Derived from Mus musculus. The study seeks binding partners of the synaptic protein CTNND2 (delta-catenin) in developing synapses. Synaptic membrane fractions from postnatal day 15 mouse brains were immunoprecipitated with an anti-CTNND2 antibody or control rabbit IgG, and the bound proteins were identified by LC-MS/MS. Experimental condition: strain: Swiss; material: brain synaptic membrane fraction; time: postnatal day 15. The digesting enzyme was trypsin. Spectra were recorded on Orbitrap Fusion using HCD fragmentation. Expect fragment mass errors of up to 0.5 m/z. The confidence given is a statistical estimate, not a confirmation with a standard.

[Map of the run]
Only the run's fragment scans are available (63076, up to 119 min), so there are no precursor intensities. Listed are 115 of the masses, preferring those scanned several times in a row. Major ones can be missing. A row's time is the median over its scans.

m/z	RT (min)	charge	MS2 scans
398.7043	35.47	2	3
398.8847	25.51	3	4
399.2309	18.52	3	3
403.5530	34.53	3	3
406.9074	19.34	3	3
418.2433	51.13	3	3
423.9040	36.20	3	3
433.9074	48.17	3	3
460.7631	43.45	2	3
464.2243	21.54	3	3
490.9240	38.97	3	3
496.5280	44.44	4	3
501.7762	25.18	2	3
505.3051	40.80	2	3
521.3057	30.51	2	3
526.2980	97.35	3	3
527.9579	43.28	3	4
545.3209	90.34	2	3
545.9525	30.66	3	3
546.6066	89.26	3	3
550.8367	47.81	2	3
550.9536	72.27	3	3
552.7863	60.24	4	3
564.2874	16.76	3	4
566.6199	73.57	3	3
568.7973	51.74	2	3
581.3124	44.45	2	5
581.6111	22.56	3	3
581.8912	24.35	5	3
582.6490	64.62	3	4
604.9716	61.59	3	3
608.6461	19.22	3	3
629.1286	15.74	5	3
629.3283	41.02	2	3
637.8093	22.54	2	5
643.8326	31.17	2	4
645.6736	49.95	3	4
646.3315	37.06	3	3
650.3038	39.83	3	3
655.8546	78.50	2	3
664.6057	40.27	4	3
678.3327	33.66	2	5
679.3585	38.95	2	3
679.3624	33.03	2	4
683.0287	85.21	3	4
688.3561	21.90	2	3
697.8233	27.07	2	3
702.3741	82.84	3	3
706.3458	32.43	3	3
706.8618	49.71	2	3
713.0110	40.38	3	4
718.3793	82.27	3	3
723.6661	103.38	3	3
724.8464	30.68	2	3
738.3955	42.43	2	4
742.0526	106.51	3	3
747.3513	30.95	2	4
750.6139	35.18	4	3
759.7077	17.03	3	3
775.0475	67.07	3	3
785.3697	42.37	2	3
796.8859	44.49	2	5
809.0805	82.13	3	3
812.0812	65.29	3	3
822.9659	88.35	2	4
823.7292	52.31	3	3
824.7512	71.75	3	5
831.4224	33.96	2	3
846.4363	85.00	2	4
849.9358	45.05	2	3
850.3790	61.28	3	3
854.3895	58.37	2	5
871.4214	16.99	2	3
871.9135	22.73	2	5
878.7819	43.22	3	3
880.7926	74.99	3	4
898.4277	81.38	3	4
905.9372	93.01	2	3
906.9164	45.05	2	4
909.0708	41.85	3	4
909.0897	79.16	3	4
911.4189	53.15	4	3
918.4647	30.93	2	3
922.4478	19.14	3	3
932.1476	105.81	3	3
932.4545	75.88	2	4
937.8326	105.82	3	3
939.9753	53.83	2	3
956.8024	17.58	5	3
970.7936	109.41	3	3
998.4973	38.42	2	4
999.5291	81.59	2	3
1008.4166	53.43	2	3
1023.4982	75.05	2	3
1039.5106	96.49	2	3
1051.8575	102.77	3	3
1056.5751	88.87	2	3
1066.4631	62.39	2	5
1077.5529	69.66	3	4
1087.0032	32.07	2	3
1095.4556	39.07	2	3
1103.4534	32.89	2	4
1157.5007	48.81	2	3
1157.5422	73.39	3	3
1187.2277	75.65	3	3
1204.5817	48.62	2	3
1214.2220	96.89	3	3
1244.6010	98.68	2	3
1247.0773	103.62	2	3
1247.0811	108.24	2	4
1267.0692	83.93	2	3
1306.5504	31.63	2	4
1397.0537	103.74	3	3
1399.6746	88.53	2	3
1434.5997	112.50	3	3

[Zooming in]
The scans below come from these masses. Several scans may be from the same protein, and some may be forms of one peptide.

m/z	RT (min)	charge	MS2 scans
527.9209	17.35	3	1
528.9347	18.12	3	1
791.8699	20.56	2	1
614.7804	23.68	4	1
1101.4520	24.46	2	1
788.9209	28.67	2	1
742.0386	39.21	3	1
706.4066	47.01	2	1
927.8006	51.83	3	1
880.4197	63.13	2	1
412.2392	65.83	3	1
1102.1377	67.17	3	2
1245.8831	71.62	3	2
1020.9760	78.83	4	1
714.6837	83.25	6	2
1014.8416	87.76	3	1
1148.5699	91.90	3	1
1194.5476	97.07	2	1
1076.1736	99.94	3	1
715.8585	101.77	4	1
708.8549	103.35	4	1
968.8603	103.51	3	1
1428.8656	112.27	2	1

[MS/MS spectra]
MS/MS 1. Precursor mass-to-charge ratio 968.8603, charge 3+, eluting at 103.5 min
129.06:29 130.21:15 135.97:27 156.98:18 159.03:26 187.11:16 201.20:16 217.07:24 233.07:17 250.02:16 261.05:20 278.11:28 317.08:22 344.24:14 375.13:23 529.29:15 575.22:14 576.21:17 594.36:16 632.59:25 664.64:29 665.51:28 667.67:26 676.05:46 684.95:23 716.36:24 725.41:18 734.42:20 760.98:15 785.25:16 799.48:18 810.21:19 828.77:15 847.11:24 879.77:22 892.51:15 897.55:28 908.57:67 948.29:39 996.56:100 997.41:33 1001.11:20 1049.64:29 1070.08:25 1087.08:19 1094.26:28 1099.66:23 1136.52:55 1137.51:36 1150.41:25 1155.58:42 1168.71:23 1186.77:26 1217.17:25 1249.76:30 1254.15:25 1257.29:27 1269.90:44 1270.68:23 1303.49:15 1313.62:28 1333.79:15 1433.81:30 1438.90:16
Marked peaks: y6 (664.64), y8 (908.57), y10 (1136.52), y11 (1249.76), b2 (156.98), b4 (375.13), b7 (716.36), b11 (1168.71), b13^2 (684.95), b14^2 (734.42), b15^2 (785.25), b16^2 (828.77), b13-H2O^2 (676.05), a2 or y1-H2O (129.06), y10 13C (1137.51)
Candidates:
1. VGAFVNKPINQVTVTSLDIPFAMFAPK [90%]
Source protein: Autophagy-related protein 13 (Atg13, Q91YI1)

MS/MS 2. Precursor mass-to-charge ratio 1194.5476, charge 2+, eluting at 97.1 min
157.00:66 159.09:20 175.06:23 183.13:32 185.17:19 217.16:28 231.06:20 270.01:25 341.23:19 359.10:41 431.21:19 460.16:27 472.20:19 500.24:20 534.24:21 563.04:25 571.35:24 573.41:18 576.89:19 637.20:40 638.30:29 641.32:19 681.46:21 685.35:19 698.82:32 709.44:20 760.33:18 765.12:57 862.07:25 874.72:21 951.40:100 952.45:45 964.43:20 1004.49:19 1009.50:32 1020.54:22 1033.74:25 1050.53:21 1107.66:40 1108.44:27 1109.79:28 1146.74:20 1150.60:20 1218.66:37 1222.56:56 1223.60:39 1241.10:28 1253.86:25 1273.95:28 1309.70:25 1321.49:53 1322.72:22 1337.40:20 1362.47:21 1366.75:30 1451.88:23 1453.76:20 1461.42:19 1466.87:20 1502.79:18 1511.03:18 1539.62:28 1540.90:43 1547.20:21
Marked peaks: y1 (175.06), y6 (637.20), y7 (765.12), y8 (951.40), y10 (1107.66), y11 (1222.56), y12 (1321.49), y14 (1539.62), b3 (359.10), b4 (472.20), b5 (573.41), y1-H2O (157.00), b3-H2O (341.23), b6-NH3 (685.35), a2 (217.16), y9 or b9-NH3 (1050.53), W immonium (159.09), y8 13C (952.45), y11 13C (1223.60)
Candidates:
1. IMNLTEFSMVDGVWQGQSCSR [99%]
Source protein: A-kinase anchor protein SPHKAP (Sphkap, Q6NSW3)

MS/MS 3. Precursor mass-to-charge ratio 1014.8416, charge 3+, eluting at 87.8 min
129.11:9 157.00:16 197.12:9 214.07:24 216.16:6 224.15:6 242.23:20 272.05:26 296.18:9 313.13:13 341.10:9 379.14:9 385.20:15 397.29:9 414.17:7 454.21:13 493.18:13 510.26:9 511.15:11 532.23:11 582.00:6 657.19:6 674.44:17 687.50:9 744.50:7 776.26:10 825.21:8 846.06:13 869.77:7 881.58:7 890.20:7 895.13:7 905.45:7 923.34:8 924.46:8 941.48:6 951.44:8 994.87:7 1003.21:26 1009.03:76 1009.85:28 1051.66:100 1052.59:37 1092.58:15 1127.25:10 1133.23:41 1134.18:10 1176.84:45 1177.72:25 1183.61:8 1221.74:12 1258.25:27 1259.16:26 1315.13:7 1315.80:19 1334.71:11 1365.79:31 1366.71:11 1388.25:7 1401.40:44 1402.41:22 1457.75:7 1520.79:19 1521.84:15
Marked peaks: y2 (272.05), y3 (385.20), y4 (532.23), y9 (1092.58), y10 (1221.74), y11 (1334.71), y13 (1520.79), y14^2 (825.21), y15^2 (881.58), y17^2 (1003.21), y18^2 (1051.66), y19^2 (1133.23), y20^2 (1176.84), y21^2 (1258.25), y22^2 (1315.13), y23^2 (1365.79), y24^2 (1401.40), y25^2 (1457.75), b2 (242.23), b3 (313.13), b4 (414.17), b8 (941.48), b2-H2O (224.15), b3-NH3 (296.18), b5-H2O (510.26), b5-NH3 (511.15), b8-H2O (923.34), b8-NH3 (924.46), b15-H2O^2 (846.06), a2 (214.07), y1-H2O or b3^2 (157.00), parent-H2O^3 (1009.03), y13 13C (1521.84)
Candidates:
1. QLATNYSYPENIKGELETSQMLFIPR [99%]
Source protein: A-kinase anchor protein SPHKAP (Sphkap, Q6NSW3)

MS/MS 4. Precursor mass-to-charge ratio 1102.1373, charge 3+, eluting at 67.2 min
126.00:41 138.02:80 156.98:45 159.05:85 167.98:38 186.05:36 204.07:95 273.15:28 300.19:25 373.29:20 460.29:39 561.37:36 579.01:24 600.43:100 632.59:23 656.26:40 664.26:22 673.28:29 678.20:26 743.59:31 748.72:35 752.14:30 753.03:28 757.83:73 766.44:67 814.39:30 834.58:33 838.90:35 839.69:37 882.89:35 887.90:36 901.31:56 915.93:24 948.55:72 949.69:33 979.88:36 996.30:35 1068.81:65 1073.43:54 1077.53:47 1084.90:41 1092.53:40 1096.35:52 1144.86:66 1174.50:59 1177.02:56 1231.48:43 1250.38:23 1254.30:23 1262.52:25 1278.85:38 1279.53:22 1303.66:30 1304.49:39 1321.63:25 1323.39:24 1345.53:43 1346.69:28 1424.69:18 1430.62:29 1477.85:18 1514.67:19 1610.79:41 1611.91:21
Marked peaks: y3 (373.29), y4 (460.29), y5 (561.37), y8 (834.58), y10 (948.55), y11 (1077.53), y13 (1321.63), y16 (1610.79), y17^2 (887.90), b7 (901.31), b9 (1073.43), b10 (1174.50), b11 (1231.48), b12 (1345.53), b12^2 (673.28), b13^2 (766.44), b23^2 (1279.53), b12-H2O^2 (664.26), b24^2 or y25-NH3^2 (1323.39), parent-H2O^3 (1096.35), W immonium (159.05), y10 13C (949.69), b12 13C (1346.69), y16 13C (1611.91)
Candidates:
1. QDRENEEGDTGNWYSSDEDEGGSSVTSILK [99%]
Source protein: Zinc finger CCCH domain-containing protein 4 (Zc3h4, Q6ZPZ3)

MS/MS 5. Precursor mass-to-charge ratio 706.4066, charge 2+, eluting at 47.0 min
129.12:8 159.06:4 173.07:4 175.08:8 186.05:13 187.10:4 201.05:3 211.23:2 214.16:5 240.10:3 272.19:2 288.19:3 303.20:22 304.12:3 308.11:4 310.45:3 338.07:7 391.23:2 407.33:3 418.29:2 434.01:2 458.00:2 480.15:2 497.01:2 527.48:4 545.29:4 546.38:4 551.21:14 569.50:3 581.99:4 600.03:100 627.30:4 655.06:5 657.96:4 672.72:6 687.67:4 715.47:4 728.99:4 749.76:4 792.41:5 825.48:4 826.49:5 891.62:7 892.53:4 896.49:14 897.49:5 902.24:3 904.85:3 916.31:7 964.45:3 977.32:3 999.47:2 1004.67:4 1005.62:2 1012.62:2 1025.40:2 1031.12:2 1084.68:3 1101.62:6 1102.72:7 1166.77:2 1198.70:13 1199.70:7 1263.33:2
Marked peaks: y1 (175.08), y2 (303.20), y3 (418.29), y6 (792.41), y7 (891.62), y8 (1004.67), y9 (1101.62), y9^2 (551.21), y10 (1198.70), y10^2 (600.03), b2 (214.16), y5-H2O (627.30), y9-NH3 (1084.68), b4-NH3 (391.23), a2 (186.05), y7 13C (892.53), y8 13C (1005.62), y10 13C (1199.70)
Candidates:
1. NVPPIVFVQDKR [99%]
Source protein: Putative ribosome-binding factor A, mitochondrial (Rbfa, Q6P3B9)

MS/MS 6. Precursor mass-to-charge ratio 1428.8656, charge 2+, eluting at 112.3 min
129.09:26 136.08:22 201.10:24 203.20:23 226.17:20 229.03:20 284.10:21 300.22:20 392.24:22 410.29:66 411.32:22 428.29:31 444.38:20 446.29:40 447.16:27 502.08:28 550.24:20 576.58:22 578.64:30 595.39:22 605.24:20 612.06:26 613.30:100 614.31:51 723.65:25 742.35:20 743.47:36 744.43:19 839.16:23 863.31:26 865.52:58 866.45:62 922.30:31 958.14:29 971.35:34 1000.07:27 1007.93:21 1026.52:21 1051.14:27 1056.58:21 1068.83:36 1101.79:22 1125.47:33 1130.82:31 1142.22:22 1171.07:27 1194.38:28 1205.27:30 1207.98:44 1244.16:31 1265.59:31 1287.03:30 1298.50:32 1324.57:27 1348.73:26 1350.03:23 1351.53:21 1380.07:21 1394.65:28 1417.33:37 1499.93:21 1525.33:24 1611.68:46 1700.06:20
Marked peaks: no ion series assigned
Candidates: no reliable match

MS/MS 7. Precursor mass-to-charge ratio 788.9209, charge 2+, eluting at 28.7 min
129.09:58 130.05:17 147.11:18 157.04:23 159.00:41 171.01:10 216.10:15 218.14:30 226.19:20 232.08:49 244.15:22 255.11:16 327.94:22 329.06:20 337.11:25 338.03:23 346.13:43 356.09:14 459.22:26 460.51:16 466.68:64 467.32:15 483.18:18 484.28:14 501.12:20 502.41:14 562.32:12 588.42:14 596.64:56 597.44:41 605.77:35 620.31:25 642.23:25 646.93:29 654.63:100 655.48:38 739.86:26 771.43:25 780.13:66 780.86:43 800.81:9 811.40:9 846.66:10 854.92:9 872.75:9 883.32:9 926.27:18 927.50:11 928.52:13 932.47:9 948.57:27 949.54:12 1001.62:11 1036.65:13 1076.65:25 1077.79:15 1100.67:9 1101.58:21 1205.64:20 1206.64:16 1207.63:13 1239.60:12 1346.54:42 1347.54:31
Marked peaks: y1 (147.11), y2 (218.14), y3 (346.13), y4 (459.22), y8 (948.57), y9 (1076.65), y10 (1205.64), b2 (244.15), b4 (501.12), y1-H2O (129.09), b4-H2O (483.18), b9-NH3 (1101.58), a2 (216.10), parent-H2O^2 (780.13), parent-NH3^2 (780.86), y8 13C (949.54), y9 13C (1077.79), y10 13C (1206.64)
Candidates:
1. ENKEQYQVVIQAK [99%]
Source protein: Cadherin-10 (Cdh10, P70408) (or a close relative)

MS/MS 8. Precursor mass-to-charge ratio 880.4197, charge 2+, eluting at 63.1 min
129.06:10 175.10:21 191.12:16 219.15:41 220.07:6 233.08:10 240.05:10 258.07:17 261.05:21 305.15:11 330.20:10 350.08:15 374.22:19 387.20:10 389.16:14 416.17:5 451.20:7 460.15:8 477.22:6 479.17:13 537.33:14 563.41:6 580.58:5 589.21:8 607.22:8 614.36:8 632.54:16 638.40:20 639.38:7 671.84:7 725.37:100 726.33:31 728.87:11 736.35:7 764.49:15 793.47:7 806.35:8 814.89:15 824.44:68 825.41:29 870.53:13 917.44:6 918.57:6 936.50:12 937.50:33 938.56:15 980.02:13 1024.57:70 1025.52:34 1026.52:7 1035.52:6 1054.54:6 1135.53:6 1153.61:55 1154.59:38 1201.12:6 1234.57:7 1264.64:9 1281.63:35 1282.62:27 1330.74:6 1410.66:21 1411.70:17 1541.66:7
Marked peaks: y1 (175.10), y3 (374.22), y4 (537.33), y5 (638.40), y6 (725.37), y7 (824.44), y8 (937.50), y9 (1024.57), y10 (1153.61), y11 (1281.63), y12 (1410.66), y13 (1541.66), b2 (219.15), b3 (350.08), b4 (479.17), b5 (607.22), b6 (736.35), b8 (936.50), b9 (1035.52), y10-H2O (1135.53), y11-NH3 (1264.64), y11-H2O^2 (632.54), b5-H2O (589.21), a2 (191.12), a4 (451.20), y5 13C (639.38), y6 13C (726.33), y7 13C (825.41), y8 13C (938.56), y9 13C (1025.52), y10 13C (1154.59), y11 13C (1282.62), y12 13C (1411.70)
Candidates:
1. FAMEQESLVSTYAQR [99%]
Source protein: A-kinase anchor protein SPHKAP (Sphkap, Q6NSW3)

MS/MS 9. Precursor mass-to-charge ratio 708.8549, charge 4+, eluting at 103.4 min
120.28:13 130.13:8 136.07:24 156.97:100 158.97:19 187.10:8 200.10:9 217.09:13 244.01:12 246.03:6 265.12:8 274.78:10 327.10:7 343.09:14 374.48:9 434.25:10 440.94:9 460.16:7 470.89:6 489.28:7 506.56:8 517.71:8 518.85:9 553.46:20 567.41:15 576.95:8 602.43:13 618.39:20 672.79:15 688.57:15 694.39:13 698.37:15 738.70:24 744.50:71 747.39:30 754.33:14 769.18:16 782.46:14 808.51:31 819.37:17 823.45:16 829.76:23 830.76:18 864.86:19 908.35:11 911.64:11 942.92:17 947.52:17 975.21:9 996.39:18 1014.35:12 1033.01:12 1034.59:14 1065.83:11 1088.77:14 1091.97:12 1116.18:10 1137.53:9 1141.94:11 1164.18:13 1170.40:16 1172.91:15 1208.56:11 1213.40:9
Marked peaks: y3 (434.25), y5 (618.39), y6 (747.39), y6^2 (374.48), y8 (947.52), y9 (1034.59), y10^2 (553.46), y14^2 (829.76), y16^2 (942.92), y17^3 (672.79), y18^2 (1065.83), y19^2 (1116.18), y19^3 (744.50), y20^2 (1172.91), b3 (246.03), b5 (489.28), b6 (602.43), b15^2 (864.86), y1-NH3 (130.13), b4-H2O (343.09), W immonium (158.97)
Candidates:
1. SGTDQITNMLIHETWASSIEALMRK [99%]
Source protein: A-kinase anchor protein SPHKAP (Sphkap, Q6NSW3)

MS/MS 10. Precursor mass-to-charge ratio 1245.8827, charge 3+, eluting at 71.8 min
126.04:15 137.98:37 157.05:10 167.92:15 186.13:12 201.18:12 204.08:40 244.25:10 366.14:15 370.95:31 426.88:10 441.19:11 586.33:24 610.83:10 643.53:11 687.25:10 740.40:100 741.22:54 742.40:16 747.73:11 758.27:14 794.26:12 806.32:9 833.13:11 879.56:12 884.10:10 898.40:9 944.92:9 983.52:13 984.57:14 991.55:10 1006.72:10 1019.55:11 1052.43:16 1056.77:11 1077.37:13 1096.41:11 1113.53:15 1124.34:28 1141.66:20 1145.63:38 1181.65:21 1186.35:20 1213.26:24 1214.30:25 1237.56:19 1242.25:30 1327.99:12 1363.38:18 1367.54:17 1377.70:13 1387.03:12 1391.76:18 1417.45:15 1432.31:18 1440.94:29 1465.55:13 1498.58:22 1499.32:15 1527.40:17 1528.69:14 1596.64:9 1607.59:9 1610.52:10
Marked peaks: no ion series assigned
Candidates: no confident match

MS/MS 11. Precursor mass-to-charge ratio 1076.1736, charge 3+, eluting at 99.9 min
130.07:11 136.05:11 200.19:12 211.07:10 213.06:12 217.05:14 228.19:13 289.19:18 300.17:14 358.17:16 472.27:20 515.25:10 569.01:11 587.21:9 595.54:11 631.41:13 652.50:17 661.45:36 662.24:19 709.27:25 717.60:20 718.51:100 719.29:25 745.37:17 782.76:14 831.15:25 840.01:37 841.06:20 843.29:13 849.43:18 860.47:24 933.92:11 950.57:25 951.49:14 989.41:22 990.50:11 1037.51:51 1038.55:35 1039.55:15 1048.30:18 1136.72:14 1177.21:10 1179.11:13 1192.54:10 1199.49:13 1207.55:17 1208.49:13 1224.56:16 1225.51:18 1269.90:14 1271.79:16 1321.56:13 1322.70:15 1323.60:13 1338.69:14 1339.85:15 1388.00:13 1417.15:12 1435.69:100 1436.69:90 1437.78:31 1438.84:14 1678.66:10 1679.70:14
Marked peaks: y3 (289.19), y6 (631.41), y8 (849.43), y9 (950.57), y10 (1037.51), y11 (1136.72), y11^2 (569.01), y13 (1338.69), y14 (1435.69), y14^2 (718.51), b4 (515.25), b6 (745.37), b7 (860.47), b8 (989.41), b10 (1207.55), b11 (1321.56), b11^2 (661.45), b14 (1678.66), b14^2 (840.01), y1-NH3 (130.07), y2-H2O (200.19), b7-NH3 (843.29), a2 (217.05), y9 13C (951.49), b8 13C (990.50), y10 13C (1038.55), b10 13C (1208.49), y14 13C (1436.69)
Candidates:
1. LMNRVMDESMNLEDIPDSVSTFANEVAAK [98%]
Source protein: A-kinase anchor protein SPHKAP (Sphkap, Q6NSW3)

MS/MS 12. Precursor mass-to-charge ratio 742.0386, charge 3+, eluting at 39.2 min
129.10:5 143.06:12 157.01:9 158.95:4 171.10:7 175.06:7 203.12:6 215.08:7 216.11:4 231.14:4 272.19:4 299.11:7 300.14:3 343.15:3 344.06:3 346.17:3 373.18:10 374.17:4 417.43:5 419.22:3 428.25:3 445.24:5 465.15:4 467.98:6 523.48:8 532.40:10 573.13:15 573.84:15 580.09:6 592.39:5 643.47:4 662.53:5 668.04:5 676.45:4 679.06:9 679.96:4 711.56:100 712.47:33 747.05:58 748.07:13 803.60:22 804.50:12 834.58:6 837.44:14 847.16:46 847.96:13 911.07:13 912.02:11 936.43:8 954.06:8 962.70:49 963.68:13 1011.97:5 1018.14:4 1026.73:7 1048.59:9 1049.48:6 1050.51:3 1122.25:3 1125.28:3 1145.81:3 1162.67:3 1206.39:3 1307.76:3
Marked peaks: y1 (175.06), y3 (373.18), y13^2 (711.56), y14^2 (747.05), y16^2 (847.16), y17^2 (911.07), y18^2 (962.70), y19^2 (1026.73), b2 (171.10), b3 (299.11), y1-H2O (157.01), a2 (143.06), y19-H2O^3 or y19-NH3^3 (679.06), y15^2 or b16-H2O^2 (803.60)
Candidates:
1. GLQCQSLAPPSGREQAPEPTR isolated at M+2 [99%]
Source protein: Putative ribosome-binding factor A, mitochondrial (Rbfa, Q6P3B9)

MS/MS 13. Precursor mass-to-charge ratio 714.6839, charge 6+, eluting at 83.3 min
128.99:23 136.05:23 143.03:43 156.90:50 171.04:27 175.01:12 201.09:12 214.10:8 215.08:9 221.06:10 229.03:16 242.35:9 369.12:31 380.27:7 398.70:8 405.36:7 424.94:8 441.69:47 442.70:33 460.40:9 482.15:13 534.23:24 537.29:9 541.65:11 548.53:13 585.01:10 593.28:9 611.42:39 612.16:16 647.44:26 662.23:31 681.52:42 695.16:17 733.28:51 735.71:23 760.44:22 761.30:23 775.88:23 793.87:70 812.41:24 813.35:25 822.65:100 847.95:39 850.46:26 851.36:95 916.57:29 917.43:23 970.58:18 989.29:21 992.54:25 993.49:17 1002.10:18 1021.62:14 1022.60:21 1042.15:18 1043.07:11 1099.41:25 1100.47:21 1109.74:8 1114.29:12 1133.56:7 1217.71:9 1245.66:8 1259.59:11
Marked peaks: y1 (175.01), y4 (534.23), y5 (647.44), y6 (760.44), y10 (1217.71), b3 (380.27), b13^2 (812.41), b17^2 (992.54), b18^2 (1042.15), b19^2 (1099.41), b19^3 (733.28), b26^3 (970.58), b28^3 (1022.60), a2 (215.08)
Candidates:
1. KNHEEEMRDLQNVSTGDVNVEMNAAPGVDLTQLLNNMR isolated at M+1 [75%]
2. KNHEEEMRDLQNVSTGDVN(+0.98)VEMNAAPGVDLTQLLNNMR [10%]
Either deamidation, or the instrument picked a heavier isotope.
Source protein: Keratin, type I cytoskeletal 10 (Krt10, P02535) (or a close relative), a common contaminant

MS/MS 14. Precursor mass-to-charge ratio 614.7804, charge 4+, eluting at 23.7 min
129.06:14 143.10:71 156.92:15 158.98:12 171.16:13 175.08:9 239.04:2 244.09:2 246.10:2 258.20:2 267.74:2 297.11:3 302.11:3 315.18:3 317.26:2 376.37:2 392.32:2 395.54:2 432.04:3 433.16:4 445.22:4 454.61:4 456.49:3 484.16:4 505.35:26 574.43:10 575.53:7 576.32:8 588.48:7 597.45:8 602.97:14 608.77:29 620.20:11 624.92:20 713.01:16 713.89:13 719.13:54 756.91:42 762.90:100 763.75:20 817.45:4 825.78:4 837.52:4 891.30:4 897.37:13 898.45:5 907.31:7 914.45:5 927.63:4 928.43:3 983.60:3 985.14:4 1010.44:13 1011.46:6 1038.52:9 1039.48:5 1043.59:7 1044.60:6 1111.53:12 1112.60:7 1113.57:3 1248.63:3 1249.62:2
Marked peaks: y1 (175.08), y4 (505.35), y5 (620.20), y6^2 (392.32), y7 (897.37), y8 (1010.44), y9 (1111.53), y10 (1248.63), y10^2 (624.92), y15^2 (927.63), y16^2 (985.14), y18^3 (719.13), y19^3 (762.90), b2 (171.16), b3 (302.11), b15^2 (837.52), y19-H2O^3 (756.91), a2 (143.10), y7 13C (898.45), y8 13C (1011.46), y9 13C (1112.60), y10 13C (1249.62)
Candidates:
1. GIMGEDTRNPHHTLNYDSNER [99%]
Source protein: A-kinase anchor protein SPHKAP (Sphkap, Q6NSW3)

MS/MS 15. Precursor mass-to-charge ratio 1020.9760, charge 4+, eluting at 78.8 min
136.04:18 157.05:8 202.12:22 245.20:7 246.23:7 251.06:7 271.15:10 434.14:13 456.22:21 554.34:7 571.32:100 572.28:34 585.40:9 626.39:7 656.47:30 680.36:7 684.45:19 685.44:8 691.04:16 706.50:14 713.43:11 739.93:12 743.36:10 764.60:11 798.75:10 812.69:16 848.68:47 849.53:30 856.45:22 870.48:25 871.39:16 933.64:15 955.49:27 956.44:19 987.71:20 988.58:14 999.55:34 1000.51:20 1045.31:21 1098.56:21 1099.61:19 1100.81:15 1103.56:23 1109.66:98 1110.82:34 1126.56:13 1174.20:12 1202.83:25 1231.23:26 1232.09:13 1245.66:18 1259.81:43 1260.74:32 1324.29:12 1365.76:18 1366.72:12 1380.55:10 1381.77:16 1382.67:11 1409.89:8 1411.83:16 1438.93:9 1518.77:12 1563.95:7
Marked peaks: y13 (1411.83), y13^2 (706.50), y18^2 (987.71), y19^2 (1045.31), y20^2 (1109.66), y21^2 (1174.20), y22^2 (1202.83), y23^2 (1231.23), y24^2 (1259.81), y25^2 (1324.29), y26^2 (1381.77), y27^2 (1438.93), y29^2 (1563.95), b2 (245.20), b6 (743.36), b7 (856.45), b8 (955.49), b28-H2O^2 (1518.77), Y immonium (136.04), b8 13C (956.44)
Candidates:
1. EDIRDNIVSYNDEGGGEEDTQAFDIGTLRNPAAIEEK [90%]
Source protein: Cadherin-10 (Cdh10, P70408)

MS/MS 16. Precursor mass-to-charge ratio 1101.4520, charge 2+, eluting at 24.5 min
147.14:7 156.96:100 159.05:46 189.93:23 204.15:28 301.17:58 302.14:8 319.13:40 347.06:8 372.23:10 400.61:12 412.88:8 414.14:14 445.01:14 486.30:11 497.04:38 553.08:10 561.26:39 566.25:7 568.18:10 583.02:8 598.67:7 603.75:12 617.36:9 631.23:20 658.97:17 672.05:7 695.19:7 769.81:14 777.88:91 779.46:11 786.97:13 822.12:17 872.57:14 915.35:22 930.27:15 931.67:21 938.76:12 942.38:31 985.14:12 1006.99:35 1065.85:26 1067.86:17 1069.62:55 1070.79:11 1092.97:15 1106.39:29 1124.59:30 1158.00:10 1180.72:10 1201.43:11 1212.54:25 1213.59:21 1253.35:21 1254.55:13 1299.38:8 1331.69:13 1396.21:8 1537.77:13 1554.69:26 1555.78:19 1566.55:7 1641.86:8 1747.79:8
Marked peaks: y1 (147.14), y2 (204.15), y3 (301.17), y12 (1212.54), y16 (1554.69), y16^2 (777.88), y17 (1641.86), y20^2 (942.38), y21^2 (1006.99), b1 (189.93), b2 (319.13), b5 (561.26), b3-H2O (372.23), b4-H2O (486.30), b6-NH3 (631.23), y12 13C (1213.59), y16 13C (1555.78)
Candidates:
1. (+42.01)-M(+15.99)EANGSPGTSGSANDSQHDPGK [90%]
Source protein: RNA-binding protein Musashi homolog 2 (Msi2, Q920Q6)

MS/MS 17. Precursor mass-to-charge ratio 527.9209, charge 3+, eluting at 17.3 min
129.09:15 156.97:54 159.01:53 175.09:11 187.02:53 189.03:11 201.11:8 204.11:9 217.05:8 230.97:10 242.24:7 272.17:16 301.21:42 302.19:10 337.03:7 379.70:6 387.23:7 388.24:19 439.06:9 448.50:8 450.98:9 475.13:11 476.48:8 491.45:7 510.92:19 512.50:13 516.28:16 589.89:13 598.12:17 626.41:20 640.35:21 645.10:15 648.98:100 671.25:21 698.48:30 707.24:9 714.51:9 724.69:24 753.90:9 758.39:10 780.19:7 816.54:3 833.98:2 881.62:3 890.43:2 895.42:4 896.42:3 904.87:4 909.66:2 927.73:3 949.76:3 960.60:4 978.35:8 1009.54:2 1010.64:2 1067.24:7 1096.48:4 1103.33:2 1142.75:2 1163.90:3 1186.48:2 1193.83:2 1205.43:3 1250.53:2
Marked peaks: y2 (204.11), y3 (301.21), y4 (388.24), y5 (475.13), y7 (671.25), y8 (758.39), y8^2 (379.70), y9 (895.42), y9^2 (448.50), y10 (1009.54), y13^2 (648.98), y14^2 (698.48), b2 (187.02), b4 (387.23), b5 (516.28), y1-H2O (129.09), a2 (159.01), b12^2 or y12^2 (598.12), y9 13C (896.42)
Candidates:
1. DAVTEGNHSPVSSPGK [99%]
Source protein: A-kinase anchor protein SPHKAP (Sphkap, Q6NSW3)

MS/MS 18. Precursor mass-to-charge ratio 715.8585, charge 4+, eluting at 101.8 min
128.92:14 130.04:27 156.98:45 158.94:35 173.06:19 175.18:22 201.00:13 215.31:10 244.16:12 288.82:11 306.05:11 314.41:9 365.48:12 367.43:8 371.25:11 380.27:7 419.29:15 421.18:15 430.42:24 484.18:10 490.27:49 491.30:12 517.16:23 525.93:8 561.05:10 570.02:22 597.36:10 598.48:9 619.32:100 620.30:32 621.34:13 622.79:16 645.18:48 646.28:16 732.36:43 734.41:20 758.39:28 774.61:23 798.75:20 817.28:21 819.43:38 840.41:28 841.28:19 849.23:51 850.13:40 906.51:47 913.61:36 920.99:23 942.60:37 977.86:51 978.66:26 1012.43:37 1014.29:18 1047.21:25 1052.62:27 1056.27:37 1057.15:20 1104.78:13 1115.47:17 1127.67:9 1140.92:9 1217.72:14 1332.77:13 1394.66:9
Marked peaks: y1 (175.18), y2 (306.05), y3 (419.29), y4 (490.27), y5 (619.32), y6 (732.36), y7 (819.43), y8 (906.51), b2 (244.16), b5 (517.16), b6 (645.18), b7 (758.39), b8^2 (430.42), b11 (1217.72), b13^2 (734.41), b14^2 (798.75), b15^2 (849.23), b16^2 (942.60), b17^2 (977.86), b15-H2O^2 (840.41), b18-H2O^2 (1012.43), W immonium (158.94), y4 13C (491.30), y5 13C (620.30), b6 13C (646.28)
Candidates:
1. RSGTDQITNMLIHETWASSIEALMR [99%]
Source protein: A-kinase anchor protein SPHKAP (Sphkap, Q6NSW3)

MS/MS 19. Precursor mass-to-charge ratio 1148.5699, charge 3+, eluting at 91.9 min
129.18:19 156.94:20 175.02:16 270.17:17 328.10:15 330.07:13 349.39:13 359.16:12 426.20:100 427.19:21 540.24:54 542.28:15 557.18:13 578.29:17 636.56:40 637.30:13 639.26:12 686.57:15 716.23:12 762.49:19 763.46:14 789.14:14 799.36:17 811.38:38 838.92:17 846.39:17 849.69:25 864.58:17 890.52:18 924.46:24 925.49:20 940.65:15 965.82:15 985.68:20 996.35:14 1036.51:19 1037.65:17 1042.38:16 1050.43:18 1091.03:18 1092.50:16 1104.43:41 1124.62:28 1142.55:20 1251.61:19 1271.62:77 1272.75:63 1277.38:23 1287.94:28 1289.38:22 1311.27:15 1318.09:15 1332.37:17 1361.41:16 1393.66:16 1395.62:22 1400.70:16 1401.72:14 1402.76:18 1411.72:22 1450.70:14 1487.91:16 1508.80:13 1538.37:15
Marked peaks: no ion series assigned
Candidates: none found

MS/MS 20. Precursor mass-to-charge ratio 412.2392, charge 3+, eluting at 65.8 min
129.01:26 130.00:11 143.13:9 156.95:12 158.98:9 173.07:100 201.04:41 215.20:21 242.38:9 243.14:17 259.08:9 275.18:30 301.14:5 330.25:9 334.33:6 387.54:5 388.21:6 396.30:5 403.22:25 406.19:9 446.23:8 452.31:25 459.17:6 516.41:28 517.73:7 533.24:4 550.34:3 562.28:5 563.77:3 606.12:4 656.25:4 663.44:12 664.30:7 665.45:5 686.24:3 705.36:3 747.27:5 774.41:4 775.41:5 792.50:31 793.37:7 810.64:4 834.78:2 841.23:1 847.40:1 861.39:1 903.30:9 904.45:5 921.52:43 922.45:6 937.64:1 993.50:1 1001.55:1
Marked peaks: y3 (275.18), y4 (403.22), y5 (516.41), y6 (663.44), y7 (792.50), y8 (921.52), y9^2 (517.73), b2 (201.04), y7-NH3 (775.41), y8-H2O^2 (452.31), a2 or y5^3 (173.07), y5^2 or y7-H2O^3 (259.08), parent-H2O^3 (406.19), y7 13C (793.37), y8 13C (922.45)
Candidates:
1. LSLEEFIKGAK [99%]
Source protein: Hippocalcin-like protein 1 (Hpcal1, P62748)

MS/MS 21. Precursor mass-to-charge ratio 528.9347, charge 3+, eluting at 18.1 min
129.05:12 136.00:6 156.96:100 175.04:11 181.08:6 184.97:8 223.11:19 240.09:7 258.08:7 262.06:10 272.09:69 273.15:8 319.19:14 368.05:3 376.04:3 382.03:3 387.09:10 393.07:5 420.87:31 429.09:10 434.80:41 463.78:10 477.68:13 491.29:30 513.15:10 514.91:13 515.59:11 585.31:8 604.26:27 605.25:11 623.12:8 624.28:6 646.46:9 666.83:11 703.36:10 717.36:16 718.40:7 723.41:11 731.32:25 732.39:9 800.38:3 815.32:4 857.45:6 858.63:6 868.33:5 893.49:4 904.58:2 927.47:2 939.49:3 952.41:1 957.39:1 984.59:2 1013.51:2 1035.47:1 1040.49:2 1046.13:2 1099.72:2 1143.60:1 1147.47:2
Marked peaks: y1 (175.04), y2 (262.06), y3 (319.19), y6 (604.26), y7 (717.36), b3 (387.09), b6 (731.32), b7 (868.33), b7^2 (434.80), y1-H2O (156.96), b5-NH3 (585.31), a1 (129.05), a6 (703.36), b8^2 or y5 (491.29), y6 13C (605.25), y7 13C (718.40), b6 13C (732.39)
Candidates:
1. RVMSQEHLLGDGSR [99%]
Source protein: Protein shisa-7 (Shisa7, Q8C3Q5)

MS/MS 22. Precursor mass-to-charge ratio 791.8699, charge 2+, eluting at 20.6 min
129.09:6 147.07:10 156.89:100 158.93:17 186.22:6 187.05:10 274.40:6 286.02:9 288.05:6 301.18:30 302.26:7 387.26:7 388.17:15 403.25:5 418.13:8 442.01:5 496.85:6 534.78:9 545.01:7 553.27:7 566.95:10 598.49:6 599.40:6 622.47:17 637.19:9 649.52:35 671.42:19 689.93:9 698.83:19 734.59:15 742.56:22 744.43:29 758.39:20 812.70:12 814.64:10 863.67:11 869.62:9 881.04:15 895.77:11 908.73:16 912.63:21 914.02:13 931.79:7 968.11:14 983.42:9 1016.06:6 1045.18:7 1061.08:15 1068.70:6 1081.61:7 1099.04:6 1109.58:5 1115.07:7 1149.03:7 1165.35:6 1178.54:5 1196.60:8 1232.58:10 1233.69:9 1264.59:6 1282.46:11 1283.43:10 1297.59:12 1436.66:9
Against scan 17, the neutral mass is about 0.98 Da heavier. The peaks in common include scan 17's b2, b4, y3, y4, y7, y8 and y14^2.
Marked peaks: y1 (147.07), y3 (301.18), y4 (388.17), y7 (671.42), y8 (758.39), y12 (1196.60), y13 (1297.59), y13^2 (649.52), y14^2 (698.83), y15^2 (734.59), b2 (187.05), b3 (286.02), b4 (387.26), b13 (1282.46), b15 (1436.66), y1-H2O (129.09), y2-H2O (186.22), y14-H2O^2 (689.93), b13-H2O (1264.59), a2 (158.93), b13 13C (1283.43)
Candidates:
1. DAVTEGN(+0.98)HSPVSSPGK [95%]
Source protein: A-kinase anchor protein SPHKAP (Sphkap, Q6NSW3)

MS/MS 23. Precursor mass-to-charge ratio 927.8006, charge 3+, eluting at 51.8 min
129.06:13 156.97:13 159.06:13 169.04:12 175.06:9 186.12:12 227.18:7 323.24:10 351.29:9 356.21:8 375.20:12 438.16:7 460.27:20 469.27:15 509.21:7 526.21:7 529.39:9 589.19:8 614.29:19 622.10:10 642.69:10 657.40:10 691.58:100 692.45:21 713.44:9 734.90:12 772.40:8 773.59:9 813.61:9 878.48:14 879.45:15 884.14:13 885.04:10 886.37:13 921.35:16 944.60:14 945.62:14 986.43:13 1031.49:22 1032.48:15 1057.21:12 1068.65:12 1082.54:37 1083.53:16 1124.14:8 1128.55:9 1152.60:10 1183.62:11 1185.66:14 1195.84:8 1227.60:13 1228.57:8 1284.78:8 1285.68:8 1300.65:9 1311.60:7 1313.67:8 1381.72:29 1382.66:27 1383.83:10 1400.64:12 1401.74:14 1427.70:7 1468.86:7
Marked peaks: y3 (375.20), y6 (713.44), y9 (944.60), y10 (1031.49), y12 (1227.60), y12^2 (614.29), y13 (1284.78), y14 (1381.72), y14^2 (691.58), y15 (1468.86), y15^2 (734.90), b3 (356.21), b4 (469.27), b9 (986.43), b10^2 (529.39), b11 (1128.55), b13 (1313.67), b13^2 (657.40), b14 (1400.64), y1-H2O (129.06), y10 13C (1032.48), y12 13C (1228.57)
Candidates:
1. NKIIADDSEAANASPGPVSSGSPLQVEK [99%]
Source protein: A-kinase anchor protein SPHKAP (Sphkap, Q6NSW3)

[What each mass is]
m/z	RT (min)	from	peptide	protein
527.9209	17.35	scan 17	DAVTEGNHSPVSSPGK	Sphkap
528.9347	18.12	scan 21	RVMSQEHLLGDGSR	Shisa7
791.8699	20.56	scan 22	DAVTEGN(+0.98)HSPVSSPGK	Sphkap
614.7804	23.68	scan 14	GIMGEDTRNPHHTLNYDSNER	Sphkap
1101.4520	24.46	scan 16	(+42.01)-M(+15.99)EANGSPGTSGSANDSQHDPGK	Msi2
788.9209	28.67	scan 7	ENKEQYQVVIQAK	Cdh10 (or a close relative)
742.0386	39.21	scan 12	GLQCQSLAPPSGREQAPEPTR isolated at M+2	Rbfa
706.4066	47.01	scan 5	NVPPIVFVQDKR	Rbfa
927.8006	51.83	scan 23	NKIIADDSEAANASPGPVSSGSPLQVEK	Sphkap
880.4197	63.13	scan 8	FAMEQESLVSTYAQR	Sphkap
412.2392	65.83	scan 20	LSLEEFIKGAK	Hpcal1
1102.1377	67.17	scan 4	QDRENEEGDTGNWYSSDEDEGGSSVTSILK	Zc3h4
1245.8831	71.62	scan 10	unknown	-
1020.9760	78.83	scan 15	EDIRDNIVSYNDEGGGEEDTQAFDIGTLRNPAAIEEK	Cdh10
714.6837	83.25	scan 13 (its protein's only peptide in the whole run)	KNHEEEMRDLQNVSTGDVNVEMNAAPGVDLTQLLNNMR isolated at M+1 (uncertain)	Krt10 (or a close relative), a contaminant (rests on one peptide)
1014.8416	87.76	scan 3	QLATNYSYPENIKGELETSQMLFIPR	Sphkap
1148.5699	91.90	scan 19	unknown	-
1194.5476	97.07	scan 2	IMNLTEFSMVDGVWQGQSCSR	Sphkap
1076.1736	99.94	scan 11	LMNRVMDESMNLEDIPDSVSTFANEVAAK	Sphkap
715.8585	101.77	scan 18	RSGTDQITNMLIHETWASSIEALMR	Sphkap
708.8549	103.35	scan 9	SGTDQITNMLIHETWASSIEALMRK	Sphkap
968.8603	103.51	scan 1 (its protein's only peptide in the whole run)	VGAFVNKPINQVTVTSLDIPFAMFAPK	Atg13 (rests on one peptide)
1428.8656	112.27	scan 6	unknown	-

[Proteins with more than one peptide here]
- Scans 2, 3, 8, 9, 11, 14, 17, 18, 22 and 23: 9 peptides of A-kinase anchor protein SPHKAP (Sphkap, Q6NSW3). These scans cover residues 315-340, 515-529, 818-838, 1002-1051, 1280-1333 and 1361-1376 of its 1687 residues.
- Scans 5 and 12: 2 peptides of Putative ribosome-binding factor A, mitochondrial (Rbfa, Q6P3B9). These scans cover residues 177-188 and 258-278 of its 350 residues.
- Scans 7 and 15: 2 peptides of Cadherin-10 (Cdh10, P70408). These scans cover residues 228-240 and 648-684 of its 788 residues. 1 of the peptides could also come from a close relative.